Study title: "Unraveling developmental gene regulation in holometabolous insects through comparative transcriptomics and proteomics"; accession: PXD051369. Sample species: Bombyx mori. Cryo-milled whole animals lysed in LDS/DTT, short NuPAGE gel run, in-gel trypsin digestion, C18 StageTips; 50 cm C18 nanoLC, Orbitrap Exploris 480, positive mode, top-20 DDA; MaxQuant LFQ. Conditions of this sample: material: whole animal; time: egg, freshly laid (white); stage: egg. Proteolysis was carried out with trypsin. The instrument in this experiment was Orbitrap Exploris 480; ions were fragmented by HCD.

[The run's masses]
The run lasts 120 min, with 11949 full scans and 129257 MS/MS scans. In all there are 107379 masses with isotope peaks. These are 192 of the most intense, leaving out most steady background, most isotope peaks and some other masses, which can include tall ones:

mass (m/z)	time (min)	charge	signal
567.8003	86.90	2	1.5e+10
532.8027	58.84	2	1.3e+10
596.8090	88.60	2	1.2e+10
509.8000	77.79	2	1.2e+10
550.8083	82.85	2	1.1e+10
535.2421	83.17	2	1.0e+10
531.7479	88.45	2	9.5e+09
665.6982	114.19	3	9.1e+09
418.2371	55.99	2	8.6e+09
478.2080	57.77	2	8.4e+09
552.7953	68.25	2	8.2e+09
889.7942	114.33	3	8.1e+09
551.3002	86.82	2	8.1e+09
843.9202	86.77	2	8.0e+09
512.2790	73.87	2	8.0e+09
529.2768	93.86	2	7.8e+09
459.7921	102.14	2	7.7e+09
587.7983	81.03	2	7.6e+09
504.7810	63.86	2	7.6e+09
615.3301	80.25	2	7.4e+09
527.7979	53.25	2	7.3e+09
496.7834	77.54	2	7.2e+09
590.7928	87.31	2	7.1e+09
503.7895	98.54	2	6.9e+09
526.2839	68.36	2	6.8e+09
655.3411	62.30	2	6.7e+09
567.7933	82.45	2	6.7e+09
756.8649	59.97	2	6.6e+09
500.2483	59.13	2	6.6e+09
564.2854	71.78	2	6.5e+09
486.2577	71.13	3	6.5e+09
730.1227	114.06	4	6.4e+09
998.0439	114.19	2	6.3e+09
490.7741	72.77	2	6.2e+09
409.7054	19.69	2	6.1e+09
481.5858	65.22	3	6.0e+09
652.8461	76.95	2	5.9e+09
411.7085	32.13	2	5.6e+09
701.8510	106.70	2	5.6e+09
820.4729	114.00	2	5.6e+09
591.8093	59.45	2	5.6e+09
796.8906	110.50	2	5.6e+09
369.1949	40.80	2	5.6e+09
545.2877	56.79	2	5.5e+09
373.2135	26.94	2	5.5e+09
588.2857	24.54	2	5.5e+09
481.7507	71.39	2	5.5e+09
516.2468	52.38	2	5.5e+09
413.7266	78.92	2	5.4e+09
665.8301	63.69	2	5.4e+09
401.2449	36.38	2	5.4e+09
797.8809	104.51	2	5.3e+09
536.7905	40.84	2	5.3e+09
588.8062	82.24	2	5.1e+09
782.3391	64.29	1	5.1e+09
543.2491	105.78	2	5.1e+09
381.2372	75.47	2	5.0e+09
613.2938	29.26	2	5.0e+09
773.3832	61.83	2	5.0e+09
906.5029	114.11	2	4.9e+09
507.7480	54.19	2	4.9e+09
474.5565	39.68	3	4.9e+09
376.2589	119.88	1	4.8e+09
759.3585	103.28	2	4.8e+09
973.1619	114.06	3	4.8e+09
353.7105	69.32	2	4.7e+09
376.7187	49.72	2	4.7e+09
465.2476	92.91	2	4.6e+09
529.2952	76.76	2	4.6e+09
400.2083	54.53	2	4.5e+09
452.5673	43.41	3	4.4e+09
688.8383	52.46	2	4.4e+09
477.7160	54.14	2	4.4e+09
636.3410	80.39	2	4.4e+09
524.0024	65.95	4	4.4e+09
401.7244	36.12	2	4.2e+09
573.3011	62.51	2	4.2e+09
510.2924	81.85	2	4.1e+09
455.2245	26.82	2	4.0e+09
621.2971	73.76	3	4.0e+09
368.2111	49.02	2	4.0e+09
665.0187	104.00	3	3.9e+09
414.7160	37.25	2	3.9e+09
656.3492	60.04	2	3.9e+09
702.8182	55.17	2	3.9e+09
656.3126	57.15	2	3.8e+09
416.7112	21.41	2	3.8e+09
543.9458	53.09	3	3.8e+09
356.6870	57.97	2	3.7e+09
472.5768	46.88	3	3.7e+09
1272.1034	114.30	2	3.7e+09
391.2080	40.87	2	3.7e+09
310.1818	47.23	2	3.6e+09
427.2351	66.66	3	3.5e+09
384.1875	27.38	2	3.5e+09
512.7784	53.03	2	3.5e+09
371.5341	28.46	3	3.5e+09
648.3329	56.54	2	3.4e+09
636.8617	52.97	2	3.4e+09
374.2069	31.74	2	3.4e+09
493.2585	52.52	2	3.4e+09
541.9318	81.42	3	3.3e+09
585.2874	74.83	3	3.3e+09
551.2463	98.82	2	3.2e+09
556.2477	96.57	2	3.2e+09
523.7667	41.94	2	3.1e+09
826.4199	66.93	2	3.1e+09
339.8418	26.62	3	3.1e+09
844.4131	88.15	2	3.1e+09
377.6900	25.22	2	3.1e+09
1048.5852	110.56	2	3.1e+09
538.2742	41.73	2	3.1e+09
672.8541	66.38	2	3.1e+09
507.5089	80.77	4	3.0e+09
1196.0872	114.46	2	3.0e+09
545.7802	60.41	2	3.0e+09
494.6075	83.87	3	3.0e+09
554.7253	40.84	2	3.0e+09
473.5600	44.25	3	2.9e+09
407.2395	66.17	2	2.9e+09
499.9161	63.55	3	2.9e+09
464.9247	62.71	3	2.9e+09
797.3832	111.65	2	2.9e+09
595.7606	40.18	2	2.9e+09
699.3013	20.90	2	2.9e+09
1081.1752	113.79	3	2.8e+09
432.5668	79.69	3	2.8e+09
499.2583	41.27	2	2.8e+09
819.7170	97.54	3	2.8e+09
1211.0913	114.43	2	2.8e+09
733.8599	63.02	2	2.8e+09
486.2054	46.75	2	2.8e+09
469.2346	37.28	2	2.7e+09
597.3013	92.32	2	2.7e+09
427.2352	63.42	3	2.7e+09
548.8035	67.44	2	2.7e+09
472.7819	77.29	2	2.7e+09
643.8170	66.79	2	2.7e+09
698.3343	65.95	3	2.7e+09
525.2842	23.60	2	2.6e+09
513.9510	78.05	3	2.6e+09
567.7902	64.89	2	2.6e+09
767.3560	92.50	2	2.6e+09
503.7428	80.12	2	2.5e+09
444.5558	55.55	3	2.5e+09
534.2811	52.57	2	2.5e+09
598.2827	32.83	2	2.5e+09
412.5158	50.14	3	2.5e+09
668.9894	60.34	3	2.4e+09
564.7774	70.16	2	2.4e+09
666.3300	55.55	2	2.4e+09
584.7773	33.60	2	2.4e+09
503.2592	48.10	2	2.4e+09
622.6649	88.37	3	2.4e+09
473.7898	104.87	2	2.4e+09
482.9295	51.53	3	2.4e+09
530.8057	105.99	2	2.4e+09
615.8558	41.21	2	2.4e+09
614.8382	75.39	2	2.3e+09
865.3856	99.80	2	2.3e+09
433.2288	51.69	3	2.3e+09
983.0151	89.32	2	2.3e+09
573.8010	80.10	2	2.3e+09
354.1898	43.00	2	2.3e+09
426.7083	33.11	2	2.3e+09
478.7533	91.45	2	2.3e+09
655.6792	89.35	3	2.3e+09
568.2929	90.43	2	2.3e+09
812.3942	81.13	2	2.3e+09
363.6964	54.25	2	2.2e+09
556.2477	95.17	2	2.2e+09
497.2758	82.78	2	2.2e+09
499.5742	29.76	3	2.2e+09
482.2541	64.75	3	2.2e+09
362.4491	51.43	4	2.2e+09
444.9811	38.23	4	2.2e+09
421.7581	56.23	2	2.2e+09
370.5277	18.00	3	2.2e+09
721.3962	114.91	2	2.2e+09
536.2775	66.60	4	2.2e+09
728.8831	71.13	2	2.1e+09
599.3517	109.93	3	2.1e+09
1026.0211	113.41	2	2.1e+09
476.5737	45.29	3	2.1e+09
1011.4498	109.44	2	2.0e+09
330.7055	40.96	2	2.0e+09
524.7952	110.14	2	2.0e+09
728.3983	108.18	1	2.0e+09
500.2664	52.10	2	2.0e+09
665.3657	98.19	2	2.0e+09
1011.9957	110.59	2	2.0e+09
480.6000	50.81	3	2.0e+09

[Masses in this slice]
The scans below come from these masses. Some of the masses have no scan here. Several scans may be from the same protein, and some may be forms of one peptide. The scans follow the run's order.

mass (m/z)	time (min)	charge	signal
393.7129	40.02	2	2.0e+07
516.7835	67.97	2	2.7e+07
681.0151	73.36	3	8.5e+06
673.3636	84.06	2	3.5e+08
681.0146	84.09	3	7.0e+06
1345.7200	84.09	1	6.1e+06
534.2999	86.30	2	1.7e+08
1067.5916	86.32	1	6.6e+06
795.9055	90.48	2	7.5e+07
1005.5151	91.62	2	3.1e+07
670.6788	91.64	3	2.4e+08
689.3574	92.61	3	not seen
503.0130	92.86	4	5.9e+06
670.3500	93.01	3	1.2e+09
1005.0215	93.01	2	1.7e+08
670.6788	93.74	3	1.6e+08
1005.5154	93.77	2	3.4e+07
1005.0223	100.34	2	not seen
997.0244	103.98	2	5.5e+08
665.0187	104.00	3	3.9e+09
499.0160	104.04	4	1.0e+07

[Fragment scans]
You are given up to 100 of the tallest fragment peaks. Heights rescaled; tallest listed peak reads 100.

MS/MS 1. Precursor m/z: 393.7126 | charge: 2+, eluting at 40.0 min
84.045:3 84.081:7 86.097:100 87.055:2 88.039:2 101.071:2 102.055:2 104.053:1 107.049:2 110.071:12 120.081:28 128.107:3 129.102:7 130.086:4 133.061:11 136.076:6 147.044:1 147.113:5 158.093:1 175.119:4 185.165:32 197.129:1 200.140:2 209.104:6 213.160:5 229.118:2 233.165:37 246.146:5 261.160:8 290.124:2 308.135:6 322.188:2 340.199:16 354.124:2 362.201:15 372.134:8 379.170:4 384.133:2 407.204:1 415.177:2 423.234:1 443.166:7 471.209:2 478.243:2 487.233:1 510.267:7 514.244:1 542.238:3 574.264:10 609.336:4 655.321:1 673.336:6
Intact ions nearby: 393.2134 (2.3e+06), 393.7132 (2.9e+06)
Proposed sequence: IVSM[Oxidation]HAL
Estimated probability: 0.85
From: Egg-specific protein (693022, Q17219)
Annotated peaks:
86.097: immonium L/I
104.053: immonium M
110.071: immonium H
185.165: a2
209.104: internal HA
213.160: b2
322.188: y3-H2O
340.199: y3
354.124: internal SM[Oxidation]H-H2O
372.134: internal SM[Oxidation]H
423.234: y4-CH4SO
487.233: y4
510.267: y5-CH4SO
574.264: y5
609.336: y6-CH4SO
655.321: b6
673.336: y6

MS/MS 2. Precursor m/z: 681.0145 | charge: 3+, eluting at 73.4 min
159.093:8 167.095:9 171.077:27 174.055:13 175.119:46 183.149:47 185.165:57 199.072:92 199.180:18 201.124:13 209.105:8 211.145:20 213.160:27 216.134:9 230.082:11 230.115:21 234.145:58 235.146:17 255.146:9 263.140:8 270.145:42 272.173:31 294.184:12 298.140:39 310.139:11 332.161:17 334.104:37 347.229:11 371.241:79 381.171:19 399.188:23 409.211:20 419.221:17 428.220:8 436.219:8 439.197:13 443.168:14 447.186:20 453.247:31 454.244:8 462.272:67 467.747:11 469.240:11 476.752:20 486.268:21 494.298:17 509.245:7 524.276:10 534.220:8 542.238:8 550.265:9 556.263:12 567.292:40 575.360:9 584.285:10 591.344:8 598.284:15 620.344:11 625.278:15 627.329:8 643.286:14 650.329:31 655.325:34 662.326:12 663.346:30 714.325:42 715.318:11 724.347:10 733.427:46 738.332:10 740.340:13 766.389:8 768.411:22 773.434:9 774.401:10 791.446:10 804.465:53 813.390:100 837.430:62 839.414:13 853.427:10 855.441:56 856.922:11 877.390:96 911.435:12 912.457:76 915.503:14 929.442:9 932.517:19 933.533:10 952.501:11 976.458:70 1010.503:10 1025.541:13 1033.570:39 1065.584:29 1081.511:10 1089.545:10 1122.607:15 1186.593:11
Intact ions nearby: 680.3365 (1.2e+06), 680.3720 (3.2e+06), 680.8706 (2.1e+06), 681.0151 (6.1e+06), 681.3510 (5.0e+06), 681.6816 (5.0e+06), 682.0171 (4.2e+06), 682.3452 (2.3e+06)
Proposed sequence: IVSM[Oxidation]HALSPIVYM[Dioxidation]NYVR
Estimated probability: 0.70
Other possibilities: IVSMH[Oxidation]ALSPIVYM[Dioxidation]NYVR 0.10
These differ only in where the modification sits.
From: Egg-specific protein (693022, Q17219), if the peptide is right
Annotated peaks (best match):
175.119: y1
185.165: a2
213.160: b2
419.221: b8-H2O++
428.220: b8++
439.197: y6++
443.168: internal SM[Oxidation]HA
467.747: b9-H2O++
476.752: b9++
584.285: b5
627.329: a6
655.325: b6
714.325: y5
768.411: b7
791.446: b8-CH4SO
837.430: b8-H2O
855.441: b8
877.390: y6
952.501: b9
976.458: y7
1065.584: b10
1089.545: y8
1186.593: y9

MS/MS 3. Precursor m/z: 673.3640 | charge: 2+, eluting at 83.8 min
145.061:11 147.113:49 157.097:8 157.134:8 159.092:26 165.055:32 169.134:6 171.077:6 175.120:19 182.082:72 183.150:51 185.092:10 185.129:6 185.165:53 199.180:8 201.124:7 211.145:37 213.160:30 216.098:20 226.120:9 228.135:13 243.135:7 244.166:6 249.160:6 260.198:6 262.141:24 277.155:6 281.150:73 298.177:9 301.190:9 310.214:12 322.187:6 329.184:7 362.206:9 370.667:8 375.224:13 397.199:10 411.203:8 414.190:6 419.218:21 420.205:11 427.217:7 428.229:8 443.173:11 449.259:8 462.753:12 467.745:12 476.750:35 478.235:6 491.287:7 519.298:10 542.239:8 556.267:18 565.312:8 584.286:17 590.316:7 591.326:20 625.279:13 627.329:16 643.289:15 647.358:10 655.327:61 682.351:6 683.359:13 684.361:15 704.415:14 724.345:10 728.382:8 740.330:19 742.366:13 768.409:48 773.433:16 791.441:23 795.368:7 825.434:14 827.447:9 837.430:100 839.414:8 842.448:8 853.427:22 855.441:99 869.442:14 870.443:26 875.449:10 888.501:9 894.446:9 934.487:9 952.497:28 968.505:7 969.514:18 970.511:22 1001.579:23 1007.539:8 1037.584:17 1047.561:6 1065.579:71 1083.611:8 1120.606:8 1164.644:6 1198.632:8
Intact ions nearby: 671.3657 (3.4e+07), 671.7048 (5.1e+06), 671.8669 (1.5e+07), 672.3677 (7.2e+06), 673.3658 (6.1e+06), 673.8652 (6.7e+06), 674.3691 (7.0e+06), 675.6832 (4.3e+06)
Proposed sequence: IVSM[Oxidation]HALSPIVY
Estimated probability: 0.85
Other possibilities: IVSMH[Oxidation]ALSPIVY 0.10
These differ only in where the modification sits.
From: Egg-specific protein (693022, Q17219)
Annotated peaks (best match):
157.097: internal SP-CO
157.134: internal AL-CO
182.082: y1
183.150: internal PI-CO
185.092: internal SP
185.129: internal AL
185.165: a2
201.124: internal LS
211.145: internal PI
213.160: b2
281.150: y2
298.177: internal LSP
310.214: internal PIV
322.187: internal HAL
419.218: b8-H2O++
428.229: b8++
443.173: internal SM[Oxidation]HA
467.745: b9-H2O++
476.750: b9++
491.287: y4
584.286: b5
591.326: b6-CH4SO
627.329: a6
655.327: b6
704.415: b7-CH4SO
768.409: b7
791.441: b8-CH4SO
827.447: a8
837.430: b8-H2O
855.441: b8
888.501: b9-CH4SO
934.487: b9-H2O
952.497: b9
1001.579: b10-CH4SO
1037.584: a10
1047.561: b10-H2O
1065.579: b10
1164.644: b11

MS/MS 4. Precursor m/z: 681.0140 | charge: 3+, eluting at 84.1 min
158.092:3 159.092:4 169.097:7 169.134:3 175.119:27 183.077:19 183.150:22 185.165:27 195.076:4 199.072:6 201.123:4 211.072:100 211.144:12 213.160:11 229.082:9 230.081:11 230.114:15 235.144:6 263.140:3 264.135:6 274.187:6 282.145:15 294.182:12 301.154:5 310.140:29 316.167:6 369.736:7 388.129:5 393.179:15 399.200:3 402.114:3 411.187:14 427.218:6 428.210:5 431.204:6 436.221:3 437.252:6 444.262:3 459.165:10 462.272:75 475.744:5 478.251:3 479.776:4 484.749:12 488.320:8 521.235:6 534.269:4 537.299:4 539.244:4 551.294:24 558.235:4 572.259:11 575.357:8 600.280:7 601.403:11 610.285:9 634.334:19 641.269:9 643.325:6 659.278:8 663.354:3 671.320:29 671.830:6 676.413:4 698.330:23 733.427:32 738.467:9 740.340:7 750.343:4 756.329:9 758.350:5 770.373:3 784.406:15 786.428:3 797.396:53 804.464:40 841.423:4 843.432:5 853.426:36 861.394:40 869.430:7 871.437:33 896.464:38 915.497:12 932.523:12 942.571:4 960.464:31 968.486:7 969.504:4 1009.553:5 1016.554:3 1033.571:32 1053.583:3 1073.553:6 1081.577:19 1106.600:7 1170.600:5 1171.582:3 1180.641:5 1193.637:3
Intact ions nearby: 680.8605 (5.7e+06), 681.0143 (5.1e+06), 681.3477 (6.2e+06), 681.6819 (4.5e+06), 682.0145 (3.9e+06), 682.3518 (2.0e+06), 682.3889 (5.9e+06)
Proposed sequence: IVSM[Dioxidation]HALSPIVYM[Oxidation]NYVR
Estimated probability: 0.85
From: Egg-specific protein (693022, Q17219)
Annotated peaks:
158.092: y1-NH3
175.119: y1
185.165: a2
213.160: b2
274.187: y2
388.129: internal SM[Dioxidation]H
399.200: y6-CH4SO++
427.218: b8-H2O++
431.204: y6++
436.221: b8++
437.252: y3
459.165: internal SM[Dioxidation]HA
475.744: b9-H2O++
484.749: b9++
534.269: y4-NH3
551.294: y4
600.280: b5
634.334: y5-CH4SO
643.325: a6
663.354: b12-H2O++
671.320: b6
698.330: y5
784.406: b7
797.396: y6-CH4SO
853.426: b8-H2O
861.394: y6
871.437: b8
896.464: y7-CH4SO
960.464: y7
968.486: b9
1009.553: y8-CH4SO
1053.583: a10
1073.553: y8
1081.577: b10
1106.600: y9-CH4SO
1170.600: y9
1180.641: b11
1193.637: y10-CH4SO

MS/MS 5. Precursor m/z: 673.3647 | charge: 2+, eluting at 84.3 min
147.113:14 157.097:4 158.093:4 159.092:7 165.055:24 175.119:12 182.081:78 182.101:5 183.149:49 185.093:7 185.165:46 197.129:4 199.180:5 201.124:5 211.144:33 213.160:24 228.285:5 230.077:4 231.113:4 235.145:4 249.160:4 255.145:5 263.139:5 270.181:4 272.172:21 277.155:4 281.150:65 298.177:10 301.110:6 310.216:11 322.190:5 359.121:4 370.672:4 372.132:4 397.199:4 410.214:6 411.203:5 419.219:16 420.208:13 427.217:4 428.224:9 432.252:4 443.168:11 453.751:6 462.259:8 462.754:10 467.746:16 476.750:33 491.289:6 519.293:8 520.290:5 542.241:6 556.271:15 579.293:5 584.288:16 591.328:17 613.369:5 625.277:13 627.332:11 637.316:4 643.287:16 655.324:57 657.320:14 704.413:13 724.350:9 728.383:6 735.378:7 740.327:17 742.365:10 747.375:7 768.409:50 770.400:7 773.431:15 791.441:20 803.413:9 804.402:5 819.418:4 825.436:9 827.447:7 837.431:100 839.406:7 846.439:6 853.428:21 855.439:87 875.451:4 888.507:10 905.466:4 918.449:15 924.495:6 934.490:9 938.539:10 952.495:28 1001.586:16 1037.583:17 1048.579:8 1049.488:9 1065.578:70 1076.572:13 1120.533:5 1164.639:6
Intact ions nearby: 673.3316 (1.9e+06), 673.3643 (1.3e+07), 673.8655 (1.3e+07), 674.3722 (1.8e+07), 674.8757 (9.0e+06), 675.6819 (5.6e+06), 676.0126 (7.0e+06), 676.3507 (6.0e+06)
Same precursor as scan 3. Recurring here: scan 3's b8++, b9, b9++, b10, b11, y1, y2 and y4.
Proposed sequence: IVSM[Oxidation]HALSPIVY
Estimated probability: 0.90
Other possibilities: IVSMH[Oxidation]ALSPIVY 0.10
These differ only in where the modification sits.
From: Egg-specific protein (693022, Q17219)
Annotated peaks (best match):
157.097: internal SP-CO
182.081: y1
183.149: internal PI-CO
185.093: internal SP
185.165: a2
201.124: internal LS
211.144: internal PI
213.160: b2
263.139: y2-H2O
281.150: y2
298.177: internal LSP
322.190: internal HAL
372.132: internal SM[Oxidation]H
419.219: b8-H2O++
428.224: b8++
443.168: internal SM[Oxidation]HA
467.746: b9-H2O++
476.750: b9++
491.289: y4
520.290: b5-CH4SO
584.288: b5
591.328: b6-CH4SO
627.332: a6
637.316: b6-H2O
655.324: b6
704.413: b7-CH4SO
768.409: b7
791.441: b8-CH4SO
827.447: a8
837.431: b8-H2O
855.439: b8
924.495: a9
934.490: b9-H2O
952.495: b9
1001.586: b10-CH4SO
1037.583: a10
1065.578: b10
1164.639: b11

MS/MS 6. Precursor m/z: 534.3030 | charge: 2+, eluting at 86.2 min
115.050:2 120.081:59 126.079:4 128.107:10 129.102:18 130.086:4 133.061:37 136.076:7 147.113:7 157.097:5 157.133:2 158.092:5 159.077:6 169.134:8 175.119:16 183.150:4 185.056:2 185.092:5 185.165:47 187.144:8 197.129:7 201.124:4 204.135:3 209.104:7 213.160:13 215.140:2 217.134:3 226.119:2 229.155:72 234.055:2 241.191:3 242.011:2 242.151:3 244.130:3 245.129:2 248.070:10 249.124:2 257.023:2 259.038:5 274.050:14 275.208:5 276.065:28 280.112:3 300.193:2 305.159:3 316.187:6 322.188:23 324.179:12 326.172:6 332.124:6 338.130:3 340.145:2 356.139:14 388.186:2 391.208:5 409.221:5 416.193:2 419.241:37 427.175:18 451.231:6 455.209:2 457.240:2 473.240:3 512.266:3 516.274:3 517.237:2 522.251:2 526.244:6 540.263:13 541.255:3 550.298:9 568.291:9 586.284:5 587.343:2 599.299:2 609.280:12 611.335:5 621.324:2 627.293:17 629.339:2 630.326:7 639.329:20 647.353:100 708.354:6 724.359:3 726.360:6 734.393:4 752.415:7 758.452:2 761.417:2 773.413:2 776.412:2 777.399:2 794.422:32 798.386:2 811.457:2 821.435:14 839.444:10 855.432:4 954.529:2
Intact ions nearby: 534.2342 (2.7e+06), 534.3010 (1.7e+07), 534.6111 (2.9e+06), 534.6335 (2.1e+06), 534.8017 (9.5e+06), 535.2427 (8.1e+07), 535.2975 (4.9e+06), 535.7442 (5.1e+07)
Proposed sequence: IVSMHALSPI
Estimated probability: 0.90
From: Egg-specific protein (693022, Q17219)
Annotated peaks:
185.165: a2
213.160: b2
229.155: y2
300.193: b3
316.187: y3
322.188: internal HAL
338.130: internal SMH-H2O
340.145: internal MHA
356.139: internal SMH
409.221: internal HALS
427.175: internal SMHA
455.209: internal VSMH
568.291: b5
611.335: a6
621.324: b6-H2O
639.329: b6
752.415: b7
821.435: b8-H2O
839.444: b8
855.432: y8

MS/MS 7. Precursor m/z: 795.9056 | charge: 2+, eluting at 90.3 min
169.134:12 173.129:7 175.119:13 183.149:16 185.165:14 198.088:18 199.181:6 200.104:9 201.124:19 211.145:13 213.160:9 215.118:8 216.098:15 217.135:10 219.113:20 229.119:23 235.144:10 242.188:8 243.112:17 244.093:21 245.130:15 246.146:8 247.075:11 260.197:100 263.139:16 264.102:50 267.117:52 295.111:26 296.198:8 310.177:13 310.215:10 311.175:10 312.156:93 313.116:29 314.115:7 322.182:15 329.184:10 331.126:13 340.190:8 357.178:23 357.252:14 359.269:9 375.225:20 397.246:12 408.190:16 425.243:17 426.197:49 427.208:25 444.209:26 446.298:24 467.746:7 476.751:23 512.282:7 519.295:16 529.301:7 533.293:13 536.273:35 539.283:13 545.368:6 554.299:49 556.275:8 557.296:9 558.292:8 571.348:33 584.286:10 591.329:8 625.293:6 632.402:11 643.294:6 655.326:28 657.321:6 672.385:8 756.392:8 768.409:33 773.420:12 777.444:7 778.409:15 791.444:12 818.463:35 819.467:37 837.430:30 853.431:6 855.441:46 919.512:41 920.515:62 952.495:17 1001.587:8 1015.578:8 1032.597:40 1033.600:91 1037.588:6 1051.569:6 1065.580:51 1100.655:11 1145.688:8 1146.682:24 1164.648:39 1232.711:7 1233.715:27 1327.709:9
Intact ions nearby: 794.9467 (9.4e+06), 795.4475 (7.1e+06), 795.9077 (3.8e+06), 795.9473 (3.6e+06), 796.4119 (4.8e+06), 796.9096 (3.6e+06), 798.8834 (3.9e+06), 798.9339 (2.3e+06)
Against scan 5, the neutral mass is about 245.08 Da heavier. Shared peaks include scan 5's b5, b6, b7, b8, b9, b9++, b10 and b11.
Proposed sequence: IVSM[Oxidation]HALSPIVYMN
Estimated probability: 0.85
Other possibilities: IVSMH[Oxidation]ALSPIVYMN 0.10
These differ only in where the modification sits.
From: Egg-specific protein (693022, Q17219)
Annotated peaks (best match):
185.165: a2
213.160: b2
247.075: y2-NH3
264.102: y2
467.746: b9-H2O++
476.751: b9++
533.293: b10++
584.286: b5
591.329: b6-CH4SO
655.326: b6
768.409: b7
791.444: b8-CH4SO
837.430: b8-H2O
855.441: b8
952.495: b9
1001.587: b10-CH4SO
1037.588: a10
1065.580: b10
1100.655: b11-CH4SO
1164.648: b11
1327.709: b12

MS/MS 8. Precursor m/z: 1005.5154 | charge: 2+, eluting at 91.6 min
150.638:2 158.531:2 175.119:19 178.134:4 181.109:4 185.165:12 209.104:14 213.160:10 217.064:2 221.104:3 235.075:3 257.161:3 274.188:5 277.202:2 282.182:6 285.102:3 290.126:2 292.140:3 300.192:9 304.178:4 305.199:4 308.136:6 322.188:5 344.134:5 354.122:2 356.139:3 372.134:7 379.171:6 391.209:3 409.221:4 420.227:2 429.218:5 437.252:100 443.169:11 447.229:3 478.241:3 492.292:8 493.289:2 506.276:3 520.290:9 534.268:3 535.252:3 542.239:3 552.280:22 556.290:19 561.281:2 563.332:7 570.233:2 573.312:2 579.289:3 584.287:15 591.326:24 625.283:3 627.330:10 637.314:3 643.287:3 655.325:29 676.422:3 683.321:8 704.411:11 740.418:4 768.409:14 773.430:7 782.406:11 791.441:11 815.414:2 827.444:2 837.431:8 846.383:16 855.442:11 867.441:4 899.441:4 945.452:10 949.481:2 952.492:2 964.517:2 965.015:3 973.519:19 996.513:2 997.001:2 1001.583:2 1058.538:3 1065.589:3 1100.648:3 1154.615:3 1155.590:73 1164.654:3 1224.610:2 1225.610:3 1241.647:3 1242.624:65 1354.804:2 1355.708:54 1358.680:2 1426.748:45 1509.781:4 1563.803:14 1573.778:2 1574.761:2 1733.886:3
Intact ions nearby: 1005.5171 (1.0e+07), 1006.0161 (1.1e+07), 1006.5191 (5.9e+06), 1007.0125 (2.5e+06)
Compared with scan 4, the neutral mass is about 31.00 Da lighter. The peaks in common include scan 4's b2, y1, y2 and y3.
Proposed sequence: IVSM[Oxidation]HALSPIVYMN[Deamidated]YVR
Estimated probability: 0.99
From: Egg-specific protein (693022, Q17219)
Annotated peaks:
175.119: y1
181.109: internal HA-CO
185.165: a2
209.104: internal HA
213.160: b2
217.064: internal SM[Oxidation]-H2O
235.075: internal SM[Oxidation]
257.161: y2-NH3
274.188: y2
282.182: b3-H2O
285.102: internal M[Oxidation]H
300.192: b3
322.188: internal HAL
354.122: internal SM[Oxidation]H-H2O
356.139: internal M[Oxidation]HA
372.134: internal SM[Oxidation]H
409.221: internal HALS
420.227: y3-NH3
429.218: b4-H2O
437.252: y3
443.169: internal SM[Oxidation]HA
447.229: b4
520.290: b5-CH4SO
534.268: y4-H2O
535.252: y4-NH3
552.280: y4
556.290: a5
584.287: b5
591.326: b6-CH4SO
627.330: a6
637.314: b6-H2O
655.325: b6
683.321: y5
704.411: b7-CH4SO
740.418: a7
768.409: b7
782.406: y13++
791.441: b8-CH4SO
827.444: a8
837.431: b8-H2O
846.383: y6
855.442: b8
867.441: y15-CH4SO++
899.441: y15++
945.452: y7
952.492: b9
973.519: prec-CH4SO++
996.513: prec-H2O++
997.001: prec-NH3++
1001.583: b10-CH4SO
1058.538: y8
1100.648: b11-CH4SO
1155.590: y9
1164.654: b11
1224.610: y10-H2O
1225.610: y10-H2O M+1
1242.624: y10
1355.708: y11
1426.748: y12
1509.781: b14-CH4SO
1563.803: y13
1573.778: b14

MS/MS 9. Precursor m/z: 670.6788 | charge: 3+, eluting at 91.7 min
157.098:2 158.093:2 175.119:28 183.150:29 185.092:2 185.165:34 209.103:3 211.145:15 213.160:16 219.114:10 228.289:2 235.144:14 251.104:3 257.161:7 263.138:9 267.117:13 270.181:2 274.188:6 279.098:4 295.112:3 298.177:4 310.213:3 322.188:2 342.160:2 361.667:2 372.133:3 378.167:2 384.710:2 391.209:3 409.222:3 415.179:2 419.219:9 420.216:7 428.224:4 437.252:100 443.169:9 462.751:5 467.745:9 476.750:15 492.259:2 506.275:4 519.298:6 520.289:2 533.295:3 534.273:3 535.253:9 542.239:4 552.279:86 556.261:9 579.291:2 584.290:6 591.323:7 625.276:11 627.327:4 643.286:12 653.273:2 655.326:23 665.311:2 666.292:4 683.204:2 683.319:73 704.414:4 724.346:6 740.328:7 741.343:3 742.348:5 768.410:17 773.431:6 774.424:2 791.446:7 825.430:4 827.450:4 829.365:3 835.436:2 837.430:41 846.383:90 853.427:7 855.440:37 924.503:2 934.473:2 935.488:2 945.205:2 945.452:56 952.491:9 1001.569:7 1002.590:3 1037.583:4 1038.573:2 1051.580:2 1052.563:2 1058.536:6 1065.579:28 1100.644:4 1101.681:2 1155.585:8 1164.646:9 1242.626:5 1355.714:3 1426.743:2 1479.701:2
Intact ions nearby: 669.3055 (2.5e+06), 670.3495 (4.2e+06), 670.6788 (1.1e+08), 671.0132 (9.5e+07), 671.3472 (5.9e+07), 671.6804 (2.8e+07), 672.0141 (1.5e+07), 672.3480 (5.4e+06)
Same neutral mass as scan 8, in a different charge state and at about the same time. Shared peaks include scan 8's y5, y6, y7, y8, y9, y10, y11 and y12.
Proposed sequence: IVSM[Oxidation]HALSPIVYMN[Deamidated]YVR
Estimated probability: 0.85
Other possibilities: IVSMH[Oxidation]ALSPIVYMN[Deamidated]YVR 0.10
These differ only in where the modification sits.
From: Egg-specific protein (693022, Q17219)
Annotated peaks (best match):
157.098: internal SP-CO
158.093: y1-NH3
175.119: y1
183.150: internal PI-CO
185.092: internal SP
185.165: a2
209.103: internal HA
211.145: internal PI
213.160: b2
235.144: internal VY-CO
251.104: internal N[Deamidated]Y-CO
257.161: y2-NH3
263.138: internal VY
267.117: internal YM-CO
274.188: y2
279.098: internal N[Deamidated]Y
295.112: internal YM
298.177: internal LSP
310.213: internal PIV
322.188: internal HAL
342.160: y5++
372.133: internal SM[Oxidation]H
378.167: internal N[Deamidated]YV
384.710: b7++
409.222: internal HALS
415.179: y6-NH3++
419.219: b8-H2O++
428.224: b8++
437.252: y3
443.169: internal SM[Oxidation]HA
467.745: b9-H2O++
476.750: b9++
520.289: b5-CH4SO
533.295: b10++
535.253: y4-NH3
552.279: y4
584.290: b5
591.323: b6-CH4SO
627.327: a6
655.326: b6
666.292: y5-NH3
683.319: y5
704.414: b7-CH4SO
768.410: b7
791.446: b8-CH4SO
827.450: a8
837.430: b8-H2O
846.383: y6
855.440: b8
924.503: a9
945.452: y7
952.491: b9
1037.583: a10
1058.536: y8
1065.579: b10
1100.644: b11-CH4SO
1155.585: y9
1164.646: b11
1242.626: y10
1355.714: y11
1426.743: y12

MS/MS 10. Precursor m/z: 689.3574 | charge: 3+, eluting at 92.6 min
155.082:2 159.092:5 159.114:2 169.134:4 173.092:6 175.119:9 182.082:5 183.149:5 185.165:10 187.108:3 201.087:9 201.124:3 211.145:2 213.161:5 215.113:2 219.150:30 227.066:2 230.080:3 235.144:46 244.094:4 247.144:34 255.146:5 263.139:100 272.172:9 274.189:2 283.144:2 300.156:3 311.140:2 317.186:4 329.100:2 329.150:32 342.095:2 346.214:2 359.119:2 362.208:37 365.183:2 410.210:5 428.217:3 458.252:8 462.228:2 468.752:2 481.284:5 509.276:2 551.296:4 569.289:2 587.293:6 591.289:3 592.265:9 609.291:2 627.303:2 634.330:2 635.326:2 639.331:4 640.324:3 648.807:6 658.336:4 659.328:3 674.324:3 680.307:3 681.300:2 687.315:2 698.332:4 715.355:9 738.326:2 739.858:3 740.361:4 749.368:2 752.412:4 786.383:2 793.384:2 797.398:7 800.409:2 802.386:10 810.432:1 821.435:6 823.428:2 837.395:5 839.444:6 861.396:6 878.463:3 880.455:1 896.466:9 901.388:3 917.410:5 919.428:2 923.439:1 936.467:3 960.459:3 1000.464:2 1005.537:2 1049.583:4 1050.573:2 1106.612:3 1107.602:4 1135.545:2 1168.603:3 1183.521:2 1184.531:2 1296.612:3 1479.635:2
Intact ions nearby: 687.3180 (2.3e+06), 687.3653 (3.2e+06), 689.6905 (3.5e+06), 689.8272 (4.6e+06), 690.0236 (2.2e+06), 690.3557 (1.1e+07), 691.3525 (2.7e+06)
Proposed sequence: unassigned

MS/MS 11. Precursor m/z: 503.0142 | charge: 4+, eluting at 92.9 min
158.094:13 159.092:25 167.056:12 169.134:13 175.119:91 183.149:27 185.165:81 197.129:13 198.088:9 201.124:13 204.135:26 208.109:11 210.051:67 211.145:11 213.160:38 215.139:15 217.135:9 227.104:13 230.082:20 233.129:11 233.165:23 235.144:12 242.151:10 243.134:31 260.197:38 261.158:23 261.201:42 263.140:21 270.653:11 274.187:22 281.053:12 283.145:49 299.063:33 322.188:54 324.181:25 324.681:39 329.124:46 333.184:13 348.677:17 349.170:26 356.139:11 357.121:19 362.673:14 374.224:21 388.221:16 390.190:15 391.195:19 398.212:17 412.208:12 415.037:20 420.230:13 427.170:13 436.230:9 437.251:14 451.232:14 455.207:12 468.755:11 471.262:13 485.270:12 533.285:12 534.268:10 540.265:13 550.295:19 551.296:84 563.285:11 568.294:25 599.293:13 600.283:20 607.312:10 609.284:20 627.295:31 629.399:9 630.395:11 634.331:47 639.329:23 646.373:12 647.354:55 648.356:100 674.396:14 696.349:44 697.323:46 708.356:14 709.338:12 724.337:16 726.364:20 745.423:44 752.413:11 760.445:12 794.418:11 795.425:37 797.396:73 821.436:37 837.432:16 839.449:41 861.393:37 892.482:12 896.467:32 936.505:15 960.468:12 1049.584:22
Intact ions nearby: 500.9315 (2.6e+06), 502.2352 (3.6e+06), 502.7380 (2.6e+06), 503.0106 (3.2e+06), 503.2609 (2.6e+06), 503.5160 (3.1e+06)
Against scan 9, this peptide measures about 0.99 Da lighter. The peaks in common include that scan's b2, y1, y2 and y3. Shifted by that mass: scan 9's y4 to 551.296.
Proposed sequence: IVSMHALSPIVYM[Oxidation]NYVR
Estimated probability: 0.99
From: Egg-specific protein (693022, Q17219)
Annotated peaks:
158.094: y1-NH3
175.119: y1
185.165: a2
213.160: b2
274.187: y2
322.188: internal HAL
356.139: internal SMH
420.230: b8++
437.251: y3
455.207: internal VSMH
468.755: b9++
533.285: y4-H2O
534.268: y4-NH3
551.296: y4
568.294: b5
634.331: y5-CH4SO
639.329: b6
647.354: b12-H2O++
752.413: b7
797.396: y6-CH4SO
821.436: b8-H2O
839.449: b8
861.393: y6
896.467: y7-CH4SO
936.505: b9
960.468: y7
1049.584: b10

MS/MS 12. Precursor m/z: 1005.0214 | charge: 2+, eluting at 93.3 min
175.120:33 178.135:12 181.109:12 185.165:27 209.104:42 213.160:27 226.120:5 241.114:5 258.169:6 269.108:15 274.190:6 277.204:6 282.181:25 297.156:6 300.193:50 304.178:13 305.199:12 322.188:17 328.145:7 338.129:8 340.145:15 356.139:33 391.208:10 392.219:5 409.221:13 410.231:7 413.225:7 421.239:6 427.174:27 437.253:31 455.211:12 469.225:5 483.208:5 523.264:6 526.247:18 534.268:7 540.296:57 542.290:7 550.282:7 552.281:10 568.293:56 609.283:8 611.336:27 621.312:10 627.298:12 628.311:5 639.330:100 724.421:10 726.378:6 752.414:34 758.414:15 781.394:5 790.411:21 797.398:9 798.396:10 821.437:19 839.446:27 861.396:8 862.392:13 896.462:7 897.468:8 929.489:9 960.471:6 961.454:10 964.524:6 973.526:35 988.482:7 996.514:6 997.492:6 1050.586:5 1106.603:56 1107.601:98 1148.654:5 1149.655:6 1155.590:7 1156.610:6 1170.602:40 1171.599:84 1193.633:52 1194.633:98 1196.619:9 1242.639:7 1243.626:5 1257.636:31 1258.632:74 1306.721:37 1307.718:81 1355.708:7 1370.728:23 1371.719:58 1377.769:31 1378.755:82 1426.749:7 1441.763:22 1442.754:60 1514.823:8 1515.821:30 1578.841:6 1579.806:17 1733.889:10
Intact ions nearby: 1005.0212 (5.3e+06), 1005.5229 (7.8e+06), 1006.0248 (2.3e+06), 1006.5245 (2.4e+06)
Same neutral mass as scan 11, in a different charge state and at about the same time. Shared peaks include that scan's b6, b7, b8, y1, y2, y3, y6 and y7.
Proposed sequence: IVSMHALSPIVYM[Oxidation]NYVR
Estimated probability: 0.99
From: Egg-specific protein (693022, Q17219)
Annotated peaks:
175.120: y1
185.165: a2
213.160: b2
274.190: y2
282.181: b3-H2O
300.193: b3
322.188: internal HAL
338.129: internal SMH-H2O
340.145: internal MHA
356.139: internal SMH
409.221: internal HALS
413.225: b4-H2O
437.253: y3
455.211: internal VSMH
523.264: internal IVYM[Oxidation]
534.268: y4-NH3
540.296: a5
550.282: b5-H2O
568.293: b5
611.336: a6
639.330: b6
724.421: a7
752.414: b7
781.394: y13-NH3++
797.398: y6-CH4SO
821.437: b8-H2O
839.446: b8
861.396: y6
896.462: y7-CH4SO
897.468: y7-CH4SO M+1
960.471: y7
996.514: prec-NH3++
1106.603: y9-CH4SO
1148.654: b11
1149.655: b11 M+1
1170.602: y9
1193.633: y10-CH4SO
1257.636: y10
1306.721: y11-CH4SO
1370.728: y11
1441.763: y12
1514.823: y13-CH4SO

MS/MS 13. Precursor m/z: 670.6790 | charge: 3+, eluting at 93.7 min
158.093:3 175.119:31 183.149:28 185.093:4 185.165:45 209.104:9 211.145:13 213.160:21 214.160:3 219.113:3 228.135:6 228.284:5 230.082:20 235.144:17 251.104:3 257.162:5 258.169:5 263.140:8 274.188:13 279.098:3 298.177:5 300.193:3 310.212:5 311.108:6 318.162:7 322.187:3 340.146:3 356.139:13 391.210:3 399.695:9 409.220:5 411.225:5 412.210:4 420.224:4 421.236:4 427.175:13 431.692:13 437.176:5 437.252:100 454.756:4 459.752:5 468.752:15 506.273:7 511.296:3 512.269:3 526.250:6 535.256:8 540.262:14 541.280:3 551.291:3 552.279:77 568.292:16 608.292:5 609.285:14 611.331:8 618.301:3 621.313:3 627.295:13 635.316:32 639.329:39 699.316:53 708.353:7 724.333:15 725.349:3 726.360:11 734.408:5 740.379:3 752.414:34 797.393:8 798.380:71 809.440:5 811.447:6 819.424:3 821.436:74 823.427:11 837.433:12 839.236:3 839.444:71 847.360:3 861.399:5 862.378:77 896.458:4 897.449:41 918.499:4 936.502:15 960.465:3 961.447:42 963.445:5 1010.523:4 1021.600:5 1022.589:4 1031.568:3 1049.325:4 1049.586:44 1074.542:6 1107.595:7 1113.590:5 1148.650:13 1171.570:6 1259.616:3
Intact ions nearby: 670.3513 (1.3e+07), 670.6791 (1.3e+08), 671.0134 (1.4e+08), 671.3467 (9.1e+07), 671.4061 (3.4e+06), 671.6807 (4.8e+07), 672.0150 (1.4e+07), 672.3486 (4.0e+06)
Same precursor as scan 9, but 2 min later. A modification may sit on another residue here, which would move the fragments between the two sites. Recurring here: that scan's b2, y1, y2, y3 and y4.
Proposed sequence: IVSMHALSPIVYM[Oxidation]N[Deamidated]YVR
Estimated probability: 0.99
From: Egg-specific protein (693022, Q17219)
Annotated peaks:
158.093: y1-NH3
175.119: y1
183.149: internal PI-CO
185.093: internal SP
185.165: a2
209.104: internal HA
211.145: internal PI
213.160: b2
235.144: internal VY-CO
251.104: internal N[Deamidated]Y-CO
257.162: y2-NH3
263.140: internal VY
274.188: y2
279.098: internal N[Deamidated]Y
298.177: internal LSP
300.193: b3
310.212: internal PIV
311.108: internal YM[Oxidation]
322.187: internal HAL
340.146: internal MHA
356.139: internal SMH
399.695: y6-CH4SO++
409.220: internal HALS
411.225: b8-H2O++
420.224: b8++
427.175: internal SMHA
431.692: y6++
437.252: y3
459.752: b9-H2O++
468.752: b9++
535.256: y4-NH3
552.279: y4
568.292: b5
611.331: a6
621.313: b6-H2O
635.316: y5-CH4SO
639.329: b6
699.316: y5
734.408: b7-H2O
752.414: b7
798.380: y6-CH4SO
811.447: a8
821.436: b8-H2O
839.444: b8
862.378: y6
897.449: y7-CH4SO
936.502: b9
961.447: y7
1031.568: b10-H2O
1049.586: b10
1148.650: b11

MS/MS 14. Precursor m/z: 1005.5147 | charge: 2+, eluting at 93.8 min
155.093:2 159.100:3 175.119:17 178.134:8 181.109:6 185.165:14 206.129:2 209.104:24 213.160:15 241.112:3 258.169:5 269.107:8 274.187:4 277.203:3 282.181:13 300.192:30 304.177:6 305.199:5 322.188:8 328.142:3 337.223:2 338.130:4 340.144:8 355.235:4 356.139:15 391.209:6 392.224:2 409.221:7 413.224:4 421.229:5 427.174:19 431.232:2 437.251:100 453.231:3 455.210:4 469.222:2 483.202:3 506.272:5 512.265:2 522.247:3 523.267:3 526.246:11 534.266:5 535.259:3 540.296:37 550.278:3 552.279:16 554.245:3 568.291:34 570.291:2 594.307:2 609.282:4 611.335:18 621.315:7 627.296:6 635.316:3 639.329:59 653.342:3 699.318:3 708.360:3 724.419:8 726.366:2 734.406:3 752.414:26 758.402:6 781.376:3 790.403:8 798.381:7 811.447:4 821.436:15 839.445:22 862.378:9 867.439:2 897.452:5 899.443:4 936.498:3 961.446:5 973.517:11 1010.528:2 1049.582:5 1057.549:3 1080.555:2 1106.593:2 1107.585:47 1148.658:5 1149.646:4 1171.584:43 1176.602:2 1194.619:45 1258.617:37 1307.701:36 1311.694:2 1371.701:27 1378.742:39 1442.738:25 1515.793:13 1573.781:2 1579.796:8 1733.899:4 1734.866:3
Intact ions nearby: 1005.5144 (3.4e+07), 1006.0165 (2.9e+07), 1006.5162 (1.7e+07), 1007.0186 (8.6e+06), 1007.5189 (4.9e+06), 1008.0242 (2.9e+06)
The same neutral mass as scan 9, at another charge, but 2 min later. A modification may sit on another residue here, which would move the fragments between the two sites. The peaks in common include scan 9's b2, y1, y2, y3 and y4.
Proposed sequence: IVSMHALSPIVYM[Oxidation]N[Deamidated]YVR
Estimated probability: 0.99
From: Egg-specific protein (693022, Q17219)
Annotated peaks:
175.119: y1
181.109: internal HA-CO
185.165: a2
209.104: internal HA
213.160: b2
241.112: internal MH-CO
269.107: internal MH
274.187: y2
282.181: b3-H2O
300.192: b3
322.188: internal HAL
338.130: internal SMH-H2O
340.144: internal MHA
356.139: internal SMH
409.221: internal HALS
413.224: b4-H2O
427.174: internal SMHA
431.232: b4
437.251: y3
453.231: internal MHAL
455.210: internal VSMH
534.266: y4-H2O
540.296: a5
550.278: b5-H2O
552.279: y4
568.291: b5
611.335: a6
621.315: b6-H2O
635.316: y5-CH4SO
639.329: b6
699.318: y5
724.419: a7
734.406: b7-H2O
752.414: b7
758.402: y13-CH4SO++
790.403: y13++
798.381: y6-CH4SO
811.447: a8
821.436: b8-H2O
839.445: b8
862.378: y6
867.439: y15-CH4SO++
897.452: y7-CH4SO
899.443: y15++
936.498: b9
961.446: y7
973.517: prec-CH4SO++
1010.528: y8-CH4SO
1049.582: b10
1107.585: y9-CH4SO
1148.658: b11
1171.584: y9
1194.619: y10-CH4SO
1258.617: y10
1307.701: y11-CH4SO
1371.701: y11
1378.742: y12-CH4SO
1442.738: y12
1515.793: y13-CH4SO
1573.781: b14
1579.796: y13

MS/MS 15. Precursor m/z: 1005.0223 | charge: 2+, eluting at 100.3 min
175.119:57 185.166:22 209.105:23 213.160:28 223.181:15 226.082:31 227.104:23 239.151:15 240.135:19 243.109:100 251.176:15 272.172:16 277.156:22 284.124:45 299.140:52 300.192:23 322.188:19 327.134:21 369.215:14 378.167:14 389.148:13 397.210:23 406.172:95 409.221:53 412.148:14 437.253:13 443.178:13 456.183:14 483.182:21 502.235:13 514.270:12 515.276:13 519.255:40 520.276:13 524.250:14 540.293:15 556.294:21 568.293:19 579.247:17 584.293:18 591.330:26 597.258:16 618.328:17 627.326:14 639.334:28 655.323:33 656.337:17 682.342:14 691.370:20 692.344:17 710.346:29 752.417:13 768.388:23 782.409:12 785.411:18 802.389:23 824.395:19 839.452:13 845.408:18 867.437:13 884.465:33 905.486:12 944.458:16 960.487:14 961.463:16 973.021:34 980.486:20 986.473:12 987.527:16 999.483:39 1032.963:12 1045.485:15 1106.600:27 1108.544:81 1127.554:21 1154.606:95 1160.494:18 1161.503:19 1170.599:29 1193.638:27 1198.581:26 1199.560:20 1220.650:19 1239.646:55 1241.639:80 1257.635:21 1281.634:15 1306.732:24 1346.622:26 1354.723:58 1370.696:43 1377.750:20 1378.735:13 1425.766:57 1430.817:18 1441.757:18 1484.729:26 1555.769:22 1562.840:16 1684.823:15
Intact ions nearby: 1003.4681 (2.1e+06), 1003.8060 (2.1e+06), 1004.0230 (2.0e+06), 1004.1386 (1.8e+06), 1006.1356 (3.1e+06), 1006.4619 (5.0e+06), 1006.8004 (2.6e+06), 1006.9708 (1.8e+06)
Same precursor as scan 12, but 7 min later. A modification may sit on another residue here, which would move the fragments between the two sites. Shared peaks include scan 12's b2, b3, y1 and y3.
Proposed sequence: IVSM[Oxidation]HALSPIVYMNYVR
Estimated probability: 0.98
From: Egg-specific protein (693022, Q17219)
Annotated peaks:
175.119: y1
185.166: a2
213.160: b2
300.192: b3
322.188: internal HAL
369.215: internal ALSP
409.221: internal HALS
437.253: y3
556.294: a5
584.293: b5
591.330: b6-CH4SO
627.326: a6
655.323: b6
682.342: y5
845.408: y6
944.458: y7
973.021: prec-CH4SO++
1154.606: y9
1241.639: y10
1354.723: y11
1425.766: y12
1555.769: b14-NH3
1562.840: y13

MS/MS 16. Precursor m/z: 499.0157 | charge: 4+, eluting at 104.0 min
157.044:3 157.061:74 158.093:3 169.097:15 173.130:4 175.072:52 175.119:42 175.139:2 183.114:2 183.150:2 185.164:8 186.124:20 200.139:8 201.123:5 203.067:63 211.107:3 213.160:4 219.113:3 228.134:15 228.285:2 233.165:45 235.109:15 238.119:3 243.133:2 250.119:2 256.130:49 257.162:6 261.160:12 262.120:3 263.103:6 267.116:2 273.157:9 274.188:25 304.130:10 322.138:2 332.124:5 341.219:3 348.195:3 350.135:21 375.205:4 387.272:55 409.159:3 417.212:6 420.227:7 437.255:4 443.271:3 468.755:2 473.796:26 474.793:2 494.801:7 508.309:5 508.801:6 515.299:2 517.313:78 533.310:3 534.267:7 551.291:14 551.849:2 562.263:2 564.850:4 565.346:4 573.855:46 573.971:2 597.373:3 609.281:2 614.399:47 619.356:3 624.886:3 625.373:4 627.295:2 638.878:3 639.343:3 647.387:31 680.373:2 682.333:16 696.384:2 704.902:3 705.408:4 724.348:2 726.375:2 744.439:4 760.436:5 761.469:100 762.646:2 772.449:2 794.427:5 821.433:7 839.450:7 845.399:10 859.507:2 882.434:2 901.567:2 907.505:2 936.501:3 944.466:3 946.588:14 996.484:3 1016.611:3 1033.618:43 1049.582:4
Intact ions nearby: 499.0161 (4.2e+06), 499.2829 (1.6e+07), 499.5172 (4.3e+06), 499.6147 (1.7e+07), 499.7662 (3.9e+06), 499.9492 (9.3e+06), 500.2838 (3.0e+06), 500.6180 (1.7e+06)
Relative to scan 11, the neutral mass is about 15.99 Da lighter. Recurring here: that scan's b8++, b9, b9++, b10, y1, y2, y3 and y4. Moved by the same mass: scan 11's y6 to 845.399, y7 to 944.466.
Proposed sequence: IVSMHALSPIVYMNYVR
Estimated probability: 0.90
From: Egg-specific protein (693022, Q17219)
Annotated peaks:
158.093: y1-NH3
175.119: y1
185.164: a2
213.160: b2
257.162: y2-NH3
274.188: y2
420.227: b8++
437.255: y3
468.755: b9++
534.267: y4-NH3
551.291: y4
682.333: y5
821.433: b8-H2O
839.450: b8
845.399: y6
882.434: y15-NH3++
936.501: b9
944.466: y7
1049.582: b10

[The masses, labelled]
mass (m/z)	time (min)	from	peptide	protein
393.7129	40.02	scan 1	IVSM[Oxidation]HAL	Egg-specific protein (Q17219)
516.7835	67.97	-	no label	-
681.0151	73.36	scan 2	IVSM[Oxidation]HALSPIVYM[Dioxidation]NYVR (uncertain)	Egg-specific protein (Q17219), if the peptide is right
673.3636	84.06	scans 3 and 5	IVSM[Oxidation]HALSPIVY (site uncertain)	Egg-specific protein (Q17219)
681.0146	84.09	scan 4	IVSM[Dioxidation]HALSPIVYM[Oxidation]NYVR	Egg-specific protein (Q17219)
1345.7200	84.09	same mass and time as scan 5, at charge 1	IVSM[Oxidation]HALSPIVY (site uncertain)	Egg-specific protein (Q17219)
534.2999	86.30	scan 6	IVSMHALSPI	Egg-specific protein (Q17219)
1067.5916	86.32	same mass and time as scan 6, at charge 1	IVSMHALSPI	Egg-specific protein (Q17219)
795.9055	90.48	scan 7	IVSM[Oxidation]HALSPIVYMN (site uncertain)	Egg-specific protein (Q17219)
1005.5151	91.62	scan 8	IVSM[Oxidation]HALSPIVYMN[Deamidated]YVR	Egg-specific protein (Q17219)
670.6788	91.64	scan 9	IVSM[Oxidation]HALSPIVYMN[Deamidated]YVR (site uncertain)	Egg-specific protein (Q17219)
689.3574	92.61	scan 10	no label	-
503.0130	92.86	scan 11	IVSMHALSPIVYM[Oxidation]NYVR	Egg-specific protein (Q17219)
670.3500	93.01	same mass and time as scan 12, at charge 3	IVSMHALSPIVYM[Oxidation]NYVR	Egg-specific protein (Q17219)
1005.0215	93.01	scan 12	IVSMHALSPIVYM[Oxidation]NYVR	Egg-specific protein (Q17219)
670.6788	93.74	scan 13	IVSMHALSPIVYM[Oxidation]N[Deamidated]YVR	Egg-specific protein (Q17219)
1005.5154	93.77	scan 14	IVSMHALSPIVYM[Oxidation]N[Deamidated]YVR	Egg-specific protein (Q17219)
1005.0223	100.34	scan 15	IVSM[Oxidation]HALSPIVYMNYVR	Egg-specific protein (Q17219)
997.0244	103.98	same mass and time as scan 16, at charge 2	IVSMHALSPIVYMNYVR	Egg-specific protein (Q17219)
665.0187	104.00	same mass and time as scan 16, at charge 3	IVSMHALSPIVYMNYVR	Egg-specific protein (Q17219)
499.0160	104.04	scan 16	IVSMHALSPIVYMNYVR	Egg-specific protein (Q17219)

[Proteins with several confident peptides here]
- Scans 1, 3, 4, 5, 6, 7, 8, 9, 11, 12, 13, 14, 15 and 16: 5 peptides of Egg-specific protein (693022, Q17219). These scans cover residues 348-364 of its 559 residues. Scan 2 may belong here too.